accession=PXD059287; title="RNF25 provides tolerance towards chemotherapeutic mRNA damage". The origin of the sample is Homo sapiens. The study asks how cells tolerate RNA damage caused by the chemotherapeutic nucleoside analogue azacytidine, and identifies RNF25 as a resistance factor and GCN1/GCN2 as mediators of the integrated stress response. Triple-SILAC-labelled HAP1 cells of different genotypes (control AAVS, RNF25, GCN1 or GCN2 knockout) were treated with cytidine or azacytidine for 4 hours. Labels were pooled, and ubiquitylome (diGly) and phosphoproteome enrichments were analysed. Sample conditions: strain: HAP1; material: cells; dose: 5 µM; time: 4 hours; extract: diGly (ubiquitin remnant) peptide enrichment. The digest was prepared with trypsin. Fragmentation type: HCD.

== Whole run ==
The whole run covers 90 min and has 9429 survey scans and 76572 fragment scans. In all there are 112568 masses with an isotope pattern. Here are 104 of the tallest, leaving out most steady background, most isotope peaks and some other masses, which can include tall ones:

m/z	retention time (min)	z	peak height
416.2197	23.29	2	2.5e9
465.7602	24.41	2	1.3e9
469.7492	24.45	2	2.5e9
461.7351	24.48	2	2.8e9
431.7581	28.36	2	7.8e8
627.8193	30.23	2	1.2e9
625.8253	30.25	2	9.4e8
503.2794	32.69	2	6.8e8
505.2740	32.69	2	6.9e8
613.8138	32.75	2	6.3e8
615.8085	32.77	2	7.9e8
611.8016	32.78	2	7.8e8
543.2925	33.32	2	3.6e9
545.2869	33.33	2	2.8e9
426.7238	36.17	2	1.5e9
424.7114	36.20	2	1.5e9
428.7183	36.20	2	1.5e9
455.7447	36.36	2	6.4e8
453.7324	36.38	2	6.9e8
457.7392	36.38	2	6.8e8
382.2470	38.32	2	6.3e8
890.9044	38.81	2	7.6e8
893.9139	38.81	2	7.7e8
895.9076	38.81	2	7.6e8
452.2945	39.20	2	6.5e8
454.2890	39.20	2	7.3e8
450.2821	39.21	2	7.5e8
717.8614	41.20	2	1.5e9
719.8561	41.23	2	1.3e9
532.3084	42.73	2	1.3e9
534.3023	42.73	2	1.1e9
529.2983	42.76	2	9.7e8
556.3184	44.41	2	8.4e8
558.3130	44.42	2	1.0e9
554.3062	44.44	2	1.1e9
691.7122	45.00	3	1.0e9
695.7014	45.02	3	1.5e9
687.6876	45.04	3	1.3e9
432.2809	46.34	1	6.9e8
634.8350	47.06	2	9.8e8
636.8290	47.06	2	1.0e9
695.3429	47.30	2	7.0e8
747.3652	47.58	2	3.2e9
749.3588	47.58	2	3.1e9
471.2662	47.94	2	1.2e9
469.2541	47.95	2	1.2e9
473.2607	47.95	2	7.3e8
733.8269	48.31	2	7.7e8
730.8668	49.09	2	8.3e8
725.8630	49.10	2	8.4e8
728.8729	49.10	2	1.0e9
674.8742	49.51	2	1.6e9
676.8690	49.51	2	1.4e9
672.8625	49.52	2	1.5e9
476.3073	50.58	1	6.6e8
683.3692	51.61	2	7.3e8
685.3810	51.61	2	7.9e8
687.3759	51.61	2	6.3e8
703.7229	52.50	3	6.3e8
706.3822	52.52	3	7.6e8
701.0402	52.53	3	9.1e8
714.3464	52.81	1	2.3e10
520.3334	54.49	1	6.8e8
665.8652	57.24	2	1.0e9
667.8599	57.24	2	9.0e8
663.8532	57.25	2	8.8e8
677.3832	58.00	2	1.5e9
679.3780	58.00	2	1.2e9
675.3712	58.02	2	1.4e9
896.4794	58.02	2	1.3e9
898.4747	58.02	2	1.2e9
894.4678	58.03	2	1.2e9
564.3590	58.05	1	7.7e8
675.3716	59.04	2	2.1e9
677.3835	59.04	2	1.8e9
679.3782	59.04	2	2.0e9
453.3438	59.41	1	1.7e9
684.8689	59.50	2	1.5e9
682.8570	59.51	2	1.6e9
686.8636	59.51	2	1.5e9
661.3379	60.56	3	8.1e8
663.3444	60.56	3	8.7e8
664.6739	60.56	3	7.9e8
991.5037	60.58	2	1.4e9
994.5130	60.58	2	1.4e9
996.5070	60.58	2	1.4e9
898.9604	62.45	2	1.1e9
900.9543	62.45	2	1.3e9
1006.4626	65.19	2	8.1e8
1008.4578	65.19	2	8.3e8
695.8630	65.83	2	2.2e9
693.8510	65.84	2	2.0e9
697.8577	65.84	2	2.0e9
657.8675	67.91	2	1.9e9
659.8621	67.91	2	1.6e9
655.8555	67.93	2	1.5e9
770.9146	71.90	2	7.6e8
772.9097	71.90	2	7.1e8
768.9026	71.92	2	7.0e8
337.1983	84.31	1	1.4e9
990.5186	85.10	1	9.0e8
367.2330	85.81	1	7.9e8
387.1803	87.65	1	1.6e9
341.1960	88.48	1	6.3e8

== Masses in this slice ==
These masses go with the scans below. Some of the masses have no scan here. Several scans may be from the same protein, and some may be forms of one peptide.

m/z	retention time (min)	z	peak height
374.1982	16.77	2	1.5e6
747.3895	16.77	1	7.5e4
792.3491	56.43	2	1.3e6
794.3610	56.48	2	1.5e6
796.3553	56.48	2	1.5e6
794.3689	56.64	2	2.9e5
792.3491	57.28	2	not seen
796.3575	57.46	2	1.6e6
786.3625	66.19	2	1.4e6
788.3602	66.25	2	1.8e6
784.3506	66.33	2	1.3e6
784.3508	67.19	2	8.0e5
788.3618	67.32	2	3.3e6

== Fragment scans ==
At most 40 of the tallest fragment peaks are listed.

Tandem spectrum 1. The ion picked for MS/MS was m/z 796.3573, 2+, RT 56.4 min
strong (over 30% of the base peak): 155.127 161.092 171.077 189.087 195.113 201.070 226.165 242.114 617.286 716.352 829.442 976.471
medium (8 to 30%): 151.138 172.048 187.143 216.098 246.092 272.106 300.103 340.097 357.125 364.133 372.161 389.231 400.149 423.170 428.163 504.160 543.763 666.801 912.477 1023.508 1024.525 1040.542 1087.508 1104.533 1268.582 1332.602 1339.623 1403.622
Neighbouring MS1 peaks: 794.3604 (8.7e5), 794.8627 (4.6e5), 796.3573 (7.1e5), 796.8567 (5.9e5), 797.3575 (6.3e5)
Sequence: STAC[+125.0477]QM[+15.9949]LVC[+125.0477]YAK[+8.0142]
Reliability: 90%
From: Importin-5 (IPO5, O00410)
Peaks accounted for:
155.127  y1+
161.092  a2+
171.077  b2-H2O+
189.087  b2+
226.165  y2+
242.114  b3-H2O+
272.106  internal AC[+125.0477]-CO
300.103  internal AC[+125.0477]
357.125  internal C[+125.0477]Q
389.231  y3+
428.163  internal AC[+125.0477]Q
504.160  internal C[+125.0477]QM[+15.9949]
617.286  y4+
666.801  y9++
716.352  y5+
829.442  y6+
912.477  y7-CH4SO+
976.471  y7+
1087.508  y8-NH3+
1104.533  y8+
1332.602  y9+
1339.623  y10-CH4SO+
1403.622  y10+

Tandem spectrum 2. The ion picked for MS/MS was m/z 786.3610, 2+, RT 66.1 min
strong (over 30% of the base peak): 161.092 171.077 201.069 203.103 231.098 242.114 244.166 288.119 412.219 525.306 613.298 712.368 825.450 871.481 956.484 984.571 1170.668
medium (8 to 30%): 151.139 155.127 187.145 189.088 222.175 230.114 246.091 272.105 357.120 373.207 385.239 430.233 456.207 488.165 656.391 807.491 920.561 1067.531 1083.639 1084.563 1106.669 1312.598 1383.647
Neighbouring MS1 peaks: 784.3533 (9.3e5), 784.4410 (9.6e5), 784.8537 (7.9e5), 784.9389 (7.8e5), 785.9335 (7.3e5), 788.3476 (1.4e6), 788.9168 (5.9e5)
Against scan 1, the neutral mass is about 19.99 Da lighter. The peaks in common include that scan's b2+. Shifted by that mass: scan 1's y7+ to 956.484, y8+ to 1084.563, y9+ to 1312.598, y10+ to 1383.647.
Sequence: STAC[+125.0477]QMLVC[+125.0477]YAK[+4.0251]
Reliability: 90%
From: Importin-5 (IPO5, O00410)
Peaks accounted for:
151.139  y1+
161.092  a2+
171.077  b2-H2O+
189.088  b2+
222.175  y2+
242.114  b3-H2O+
385.239  y3+
488.165  internal C[+125.0477]QM
613.298  y4+
712.368  y5+
825.450  y6+
956.484  y7+
1067.531  y8-NH3+
1084.563  y8+
1312.598  y9+
1383.647  y10+

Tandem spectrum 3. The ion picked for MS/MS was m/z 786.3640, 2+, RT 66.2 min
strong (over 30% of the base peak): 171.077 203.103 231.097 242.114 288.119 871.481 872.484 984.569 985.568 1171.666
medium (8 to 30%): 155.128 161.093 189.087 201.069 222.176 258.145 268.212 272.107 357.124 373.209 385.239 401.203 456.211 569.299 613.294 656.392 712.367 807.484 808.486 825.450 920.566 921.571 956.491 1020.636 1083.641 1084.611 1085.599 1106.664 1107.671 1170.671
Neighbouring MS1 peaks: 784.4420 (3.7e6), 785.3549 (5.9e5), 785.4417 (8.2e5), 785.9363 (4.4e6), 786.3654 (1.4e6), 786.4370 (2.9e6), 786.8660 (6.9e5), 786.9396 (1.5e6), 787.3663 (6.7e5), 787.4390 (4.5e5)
The same precursor as scan 2 and at about the same time. Shared peaks include that scan's b2+, y2+, y3+, y4+, y5+, y6+ and y7+.
Sequence: STAC[+125.0477]QMLVC[+125.0477]YAK[+4.0251]
Reliability: 90%
From: Importin-5 (IPO5, O00410)
Peaks accounted for:
161.093  a2+
171.077  b2-H2O+
189.087  b2+
222.176  y2+
242.114  b3-H2O+
385.239  y3+
613.294  y4+
712.367  y5+
825.450  y6+
956.491  y7+

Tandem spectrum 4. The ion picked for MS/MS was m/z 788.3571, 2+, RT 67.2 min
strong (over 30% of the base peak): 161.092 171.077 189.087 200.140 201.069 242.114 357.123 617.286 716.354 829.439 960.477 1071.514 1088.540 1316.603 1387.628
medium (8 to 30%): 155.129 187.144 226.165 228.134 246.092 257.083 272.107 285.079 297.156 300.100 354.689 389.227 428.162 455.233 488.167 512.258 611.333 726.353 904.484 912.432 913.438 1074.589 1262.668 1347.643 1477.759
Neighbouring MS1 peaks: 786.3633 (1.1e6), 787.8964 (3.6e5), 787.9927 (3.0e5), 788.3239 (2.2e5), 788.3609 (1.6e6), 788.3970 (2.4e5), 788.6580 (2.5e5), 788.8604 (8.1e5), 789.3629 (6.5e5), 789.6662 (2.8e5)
Against scan 1, this peptide measures about 16.00 Da lighter. The peaks in common include scan 1's b2+, y1+, y2+, y3+, y4+, y5+ and y6+. Shifted by that mass: that scan's y7+ to 960.477, y8+ to 1088.540, y9+ to 1316.603, y10+ to 1387.628.
Sequence: STAC[+125.0477]QMLVC[+125.0477]YAK[+8.0142]
Reliability: 90%
From: Importin-5 (IPO5, O00410)
Peaks accounted for:
155.129  y1+
161.092  a2+
171.077  b2-H2O+
189.087  b2+
226.165  y2+
242.114  b3-H2O+
272.107  internal AC[+125.0477]-CO
300.100  internal AC[+125.0477]
357.123  internal C[+125.0477]Q
389.227  y3+
428.162  internal AC[+125.0477]Q
488.167  internal C[+125.0477]QM
617.286  y4+
716.354  y5+
829.439  y6+
960.477  y7+
1071.514  y8-NH3+
1088.540  y8+
1316.603  y9+
1387.628  y10+

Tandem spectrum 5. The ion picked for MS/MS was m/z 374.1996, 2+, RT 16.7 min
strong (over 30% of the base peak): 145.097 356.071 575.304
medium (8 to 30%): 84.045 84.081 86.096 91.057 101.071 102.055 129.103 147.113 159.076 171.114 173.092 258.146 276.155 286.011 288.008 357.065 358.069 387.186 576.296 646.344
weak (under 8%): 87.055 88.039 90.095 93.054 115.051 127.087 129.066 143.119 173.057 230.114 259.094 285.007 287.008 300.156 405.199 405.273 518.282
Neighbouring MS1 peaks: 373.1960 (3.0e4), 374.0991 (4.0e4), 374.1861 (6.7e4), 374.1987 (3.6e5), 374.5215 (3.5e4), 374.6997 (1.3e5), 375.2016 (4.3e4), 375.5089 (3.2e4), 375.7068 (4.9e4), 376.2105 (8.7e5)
Sequence: TAGLEEK
Reliability: 99%
From: Importin-5 (IPO5, O00410)
Peaks accounted for:
84.045  Imm-E-H2O
84.081  Imm-K-NH3
86.096  Imm-L/I
101.071  internal AG-CO
102.055  Imm-E
129.066  internal AG
129.103  y1-H2O+
143.119  internal GL-CO
145.097  a2+
147.113  y1+
171.114  internal GL
173.092  b2+
230.114  b3+
258.146  y2-H2O+
259.094  internal EE
276.155  y2+
300.156  internal GLE
387.186  y3-H2O+
405.199  y3+
518.282  y4+
575.304  y5+
646.344  y6+

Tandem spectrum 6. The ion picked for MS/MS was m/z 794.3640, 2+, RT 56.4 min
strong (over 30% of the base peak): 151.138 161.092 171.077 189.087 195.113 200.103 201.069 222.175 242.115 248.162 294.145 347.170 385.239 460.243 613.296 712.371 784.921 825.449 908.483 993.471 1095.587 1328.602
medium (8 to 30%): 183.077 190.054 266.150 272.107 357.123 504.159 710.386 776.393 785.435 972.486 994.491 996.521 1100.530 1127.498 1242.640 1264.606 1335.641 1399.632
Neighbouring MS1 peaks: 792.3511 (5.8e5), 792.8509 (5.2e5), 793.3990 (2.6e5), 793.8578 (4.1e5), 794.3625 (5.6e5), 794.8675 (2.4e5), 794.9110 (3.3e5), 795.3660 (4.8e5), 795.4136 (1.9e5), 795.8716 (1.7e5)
Against scan 3, the neutral mass is about 16.00 Da heavier. Recurring here: scan 3's b2+, y2+, y3+, y4+, y5+ and y6+. Moved by the same mass: that scan's y7+ to 972.486.
Sequence: STAC[+125.0477]QM[+15.9949]LVC[+125.0477]YAK[+4.0251]
Reliability: 90%
From: Importin-5 (IPO5, O00410)
Peaks accounted for:
151.138  y1+
161.092  a2+
171.077  b2-H2O+
189.087  b2+
222.175  y2+
242.115  b3-H2O+
357.123  internal C[+125.0477]Q
385.239  y3+
504.159  internal C[+125.0477]QM[+15.9949]
613.296  y4+
712.371  y5+
825.449  y6+
908.483  y7-CH4SO+
972.486  y7+
1264.606  y9-CH4SO+
1328.602  y9+
1335.641  y10-CH4SO+
1399.632  y10+

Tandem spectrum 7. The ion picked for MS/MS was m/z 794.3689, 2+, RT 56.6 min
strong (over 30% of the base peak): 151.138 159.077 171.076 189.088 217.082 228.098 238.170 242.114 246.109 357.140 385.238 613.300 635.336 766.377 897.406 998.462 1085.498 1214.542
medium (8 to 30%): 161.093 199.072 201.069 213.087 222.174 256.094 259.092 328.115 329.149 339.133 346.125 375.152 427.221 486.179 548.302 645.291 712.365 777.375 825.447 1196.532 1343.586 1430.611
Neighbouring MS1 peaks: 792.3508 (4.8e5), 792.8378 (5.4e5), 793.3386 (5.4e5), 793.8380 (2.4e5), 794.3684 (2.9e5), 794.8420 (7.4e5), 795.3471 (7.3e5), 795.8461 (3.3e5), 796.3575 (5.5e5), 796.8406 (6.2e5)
Same precursor as scan 6 and at about the same time. Shared peaks include that scan's b2+, y1+, y2+, y3+, y4+, y5+ and y6+.
Sequence: STAC[+125.0477]QM[+15.9949]LVC[+125.0477]YAK[+4.0251]
Reliability: 90%
From: Importin-5 (IPO5, O00410)
Peaks accounted for:
151.138  y1+
161.093  a2+
171.076  b2-H2O+
189.088  b2+
222.174  y2+
242.114  b3-H2O+
385.238  y3+
613.300  y4+
712.365  y5+
825.447  y6+

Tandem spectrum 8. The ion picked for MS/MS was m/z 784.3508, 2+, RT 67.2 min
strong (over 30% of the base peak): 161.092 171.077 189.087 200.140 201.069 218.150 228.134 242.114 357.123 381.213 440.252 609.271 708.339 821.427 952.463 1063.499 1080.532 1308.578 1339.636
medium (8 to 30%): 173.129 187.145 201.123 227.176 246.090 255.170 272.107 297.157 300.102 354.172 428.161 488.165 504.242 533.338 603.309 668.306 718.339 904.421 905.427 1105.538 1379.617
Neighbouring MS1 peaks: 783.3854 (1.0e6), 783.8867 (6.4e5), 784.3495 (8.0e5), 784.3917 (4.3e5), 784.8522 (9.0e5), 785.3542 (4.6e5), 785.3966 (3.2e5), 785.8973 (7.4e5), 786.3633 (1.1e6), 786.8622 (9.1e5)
Relative to scan 2, this peptide measures about 4.02 Da lighter. Recurring here: scan 2's b2+. Shifted by that mass: that scan's y2+ to 218.150, y3+ to 381.213, y4+ to 609.271, y5+ to 708.339, y6+ to 821.427.
Sequence: STAC[+125.0477]QMLVC[+125.0477]YAK
Reliability: 90%
From: Importin-5 (IPO5, O00410)
Peaks accounted for:
161.092  a2+
171.077  b2-H2O+
189.087  b2+
200.140  y2-H2O+
201.123  y2-NH3+
218.150  y2+
242.114  b3-H2O+
272.107  internal AC[+125.0477]-CO
300.102  internal AC[+125.0477]
357.123  internal C[+125.0477]Q
381.213  y3+
428.161  internal AC[+125.0477]Q
488.165  internal C[+125.0477]QM
609.271  y4+
708.339  y5+
821.427  y6+
952.463  y7+
1063.499  y8-NH3+
1080.532  y8+
1308.578  y9+
1379.617  y10+
Likely co-fragmented peptide: NISFTVWDVGGQDK (2+, m/z 783.39): b2+ 228.134, y5+ 504.242, y6+ 603.309, y7+ 718.339, y8+ 904.421

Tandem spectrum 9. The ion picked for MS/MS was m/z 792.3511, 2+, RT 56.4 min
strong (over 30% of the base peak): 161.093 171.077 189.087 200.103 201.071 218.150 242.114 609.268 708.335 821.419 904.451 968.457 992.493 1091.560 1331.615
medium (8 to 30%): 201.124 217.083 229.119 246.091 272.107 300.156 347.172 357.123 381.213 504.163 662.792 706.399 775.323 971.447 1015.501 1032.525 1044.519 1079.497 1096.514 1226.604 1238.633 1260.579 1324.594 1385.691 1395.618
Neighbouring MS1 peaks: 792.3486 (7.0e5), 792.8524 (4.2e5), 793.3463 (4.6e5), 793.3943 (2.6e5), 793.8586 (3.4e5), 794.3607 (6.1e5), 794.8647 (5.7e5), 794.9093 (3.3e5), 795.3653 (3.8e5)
Relative to scan 6, the neutral mass is about 4.03 Da lighter. The peaks in common include scan 6's b2+. Moved by the same mass: that scan's y2+ to 218.150, y3+ to 381.213, y4+ to 609.268, y5+ to 708.335, y6+ to 821.419.
Sequence: STAC[+125.0477]QM[+15.9949]LVC[+125.0477]YAK
Reliability: 90%
From: Importin-5 (IPO5, O00410)
Peaks accounted for:
161.093  a2+
171.077  b2-H2O+
189.087  b2+
201.124  y2-NH3+
218.150  y2+
242.114  b3-H2O+
357.123  internal C[+125.0477]Q
381.213  y3+
609.268  y4+
662.792  y9++
708.335  y5+
821.419  y6+
968.457  y7+
1032.525  y8-CH4SO+
1079.497  y8-NH3+
1096.514  y8+
1260.579  y9-CH4SO+
1331.615  y10-CH4SO+
1395.618  y10+

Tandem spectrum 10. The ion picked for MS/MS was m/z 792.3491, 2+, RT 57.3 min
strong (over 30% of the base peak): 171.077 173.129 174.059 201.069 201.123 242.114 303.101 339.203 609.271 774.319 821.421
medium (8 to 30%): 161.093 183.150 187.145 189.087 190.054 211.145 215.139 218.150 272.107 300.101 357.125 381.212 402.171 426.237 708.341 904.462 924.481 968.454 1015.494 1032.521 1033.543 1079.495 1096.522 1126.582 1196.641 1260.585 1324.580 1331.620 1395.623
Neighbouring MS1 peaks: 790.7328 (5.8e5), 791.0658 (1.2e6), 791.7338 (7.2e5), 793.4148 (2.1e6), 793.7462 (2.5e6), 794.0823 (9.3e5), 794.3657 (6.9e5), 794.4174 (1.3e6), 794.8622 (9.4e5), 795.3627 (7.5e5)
Same precursor as scan 9. The peaks in common include that scan's y2+, y3+, y4+, y5+, y6+, y7+, y8+ and y10+.
Sequence: STAC[+125.0477]QM[+15.9949]LVC[+125.0477]YAK
Reliability: 90%
From: Importin-5 (IPO5, O00410)
Peaks accounted for:
161.093  a2+
171.077  b2-H2O+
189.087  b2+
201.123  y2-NH3+
218.150  y2+
242.114  b3-H2O+
272.107  internal AC[+125.0477]-CO
300.101  internal AC[+125.0477]
357.125  internal C[+125.0477]Q
381.212  y3+
609.271  y4+
708.341  y5+
821.421  y6+
904.462  y7-CH4SO+
968.454  y7+
1032.521  y8-CH4SO+
1079.495  y8-NH3+
1096.522  y8+
1260.585  y9-CH4SO+
1324.580  y9+
1331.620  y10-CH4SO+
1395.623  y10+

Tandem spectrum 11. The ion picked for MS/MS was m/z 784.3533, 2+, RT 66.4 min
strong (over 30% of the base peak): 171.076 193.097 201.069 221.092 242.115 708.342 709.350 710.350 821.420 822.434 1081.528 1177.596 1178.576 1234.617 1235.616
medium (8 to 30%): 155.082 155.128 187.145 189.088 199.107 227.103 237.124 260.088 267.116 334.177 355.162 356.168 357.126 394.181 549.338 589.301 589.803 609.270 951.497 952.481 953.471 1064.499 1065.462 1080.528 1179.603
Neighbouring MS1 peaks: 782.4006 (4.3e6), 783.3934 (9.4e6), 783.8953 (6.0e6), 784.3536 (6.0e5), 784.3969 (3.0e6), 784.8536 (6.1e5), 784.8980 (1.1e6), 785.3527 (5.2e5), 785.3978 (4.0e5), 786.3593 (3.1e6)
The same precursor as scan 8. Shared peaks include scan 8's b2+, y4+, y5+, y6+, y7+ and y8+.
Sequence: STAC[+125.0477]QMLVC[+125.0477]YAK
Reliability: 90%
From: Importin-5 (IPO5, O00410)
Peaks accounted for:
171.076  b2-H2O+
189.088  b2+
242.115  b3-H2O+
609.270  y4+
708.342  y5+
821.420  y6+
952.481  y7+
1080.528  y8+

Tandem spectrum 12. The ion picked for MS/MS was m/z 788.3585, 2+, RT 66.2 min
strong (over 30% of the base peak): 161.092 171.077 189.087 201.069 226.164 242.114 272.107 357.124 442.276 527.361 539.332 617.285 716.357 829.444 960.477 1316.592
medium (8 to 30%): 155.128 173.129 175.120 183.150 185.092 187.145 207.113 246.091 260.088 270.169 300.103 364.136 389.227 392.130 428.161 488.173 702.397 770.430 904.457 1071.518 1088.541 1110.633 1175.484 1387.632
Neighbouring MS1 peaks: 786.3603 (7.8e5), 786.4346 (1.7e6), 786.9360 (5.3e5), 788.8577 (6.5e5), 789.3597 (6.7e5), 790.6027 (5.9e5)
Same precursor as scan 4. Recurring here: scan 4's y3+, y4+, y5+, y6+, y7+, y8+, y9+ and y10+.
Sequence: STAC[+125.0477]QMLVC[+125.0477]YAK[+8.0142]
Reliability: 90%
From: Importin-5 (IPO5, O00410)
Peaks accounted for:
155.128  y1+
161.092  a2+
171.077  b2-H2O+
189.087  b2+
226.164  y2+
242.114  b3-H2O+
272.107  internal AC[+125.0477]-CO
300.103  internal AC[+125.0477]
357.124  internal C[+125.0477]Q
364.136  internal C[+125.0477]Y-CO
389.227  y3+
392.130  internal C[+125.0477]Y
428.161  internal AC[+125.0477]Q
617.285  y4+
716.357  y5+
829.444  y6+
960.477  y7+
1071.518  y8-NH3+
1088.541  y8+
1316.592  y9+
1387.632  y10+

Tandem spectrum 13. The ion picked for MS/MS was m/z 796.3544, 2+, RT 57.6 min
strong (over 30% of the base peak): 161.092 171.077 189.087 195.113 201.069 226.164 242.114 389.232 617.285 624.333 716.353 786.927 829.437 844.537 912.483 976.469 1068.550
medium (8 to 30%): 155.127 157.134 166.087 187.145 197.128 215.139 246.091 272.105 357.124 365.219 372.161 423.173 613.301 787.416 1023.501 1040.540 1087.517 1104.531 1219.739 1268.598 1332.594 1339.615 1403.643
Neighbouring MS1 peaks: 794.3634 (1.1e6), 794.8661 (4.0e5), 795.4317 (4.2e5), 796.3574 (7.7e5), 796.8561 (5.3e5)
The same precursor as scan 1. Shared peaks include that scan's y2+, y3+, y4+, y5+, y6+, y7+, y8+ and y9+.
Sequence: STAC[+125.0477]QM[+15.9949]LVC[+125.0477]YAK[+8.0142]
Reliability: 90%
From: Importin-5 (IPO5, O00410)
Peaks accounted for:
155.127  y1+
161.092  a2+
171.077  b2-H2O+
189.087  b2+
226.164  y2+
242.114  b3-H2O+
357.124  internal C[+125.0477]Q
389.232  y3+
617.285  y4+
716.353  y5+
829.437  y6+
976.469  y7+
1104.531  y8+
1332.594  y9+

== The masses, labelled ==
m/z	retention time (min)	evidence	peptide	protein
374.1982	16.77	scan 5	TAGLEEK	IPO5
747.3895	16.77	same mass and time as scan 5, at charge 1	TAGLEEK	IPO5
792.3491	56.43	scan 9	STAC[+125.0477]QM[+15.9949]LVC[+125.0477]YAK	IPO5
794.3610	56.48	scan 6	STAC[+125.0477]QM[+15.9949]LVC[+125.0477]YAK[+4.0251]	IPO5
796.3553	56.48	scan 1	STAC[+125.0477]QM[+15.9949]LVC[+125.0477]YAK[+8.0142]	IPO5
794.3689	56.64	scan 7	STAC[+125.0477]QM[+15.9949]LVC[+125.0477]YAK[+4.0251]	IPO5
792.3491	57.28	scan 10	STAC[+125.0477]QM[+15.9949]LVC[+125.0477]YAK	IPO5
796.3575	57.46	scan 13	STAC[+125.0477]QM[+15.9949]LVC[+125.0477]YAK[+8.0142]	IPO5
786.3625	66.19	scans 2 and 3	STAC[+125.0477]QMLVC[+125.0477]YAK[+4.0251]	IPO5
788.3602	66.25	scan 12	STAC[+125.0477]QMLVC[+125.0477]YAK[+8.0142]	IPO5
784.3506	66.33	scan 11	STAC[+125.0477]QMLVC[+125.0477]YAK	IPO5
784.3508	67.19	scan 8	STAC[+125.0477]QMLVC[+125.0477]YAK	IPO5
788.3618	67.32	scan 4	STAC[+125.0477]QMLVC[+125.0477]YAK[+8.0142]	IPO5

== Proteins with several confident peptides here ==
- Scans 1, 2, 3, 4, 5, 6, 7, 8, 9, 10, 11, 12 and 13: 2 peptides of Importin-5 (IPO5, O00410). These scans cover residues 672-690 of its 1097 residues.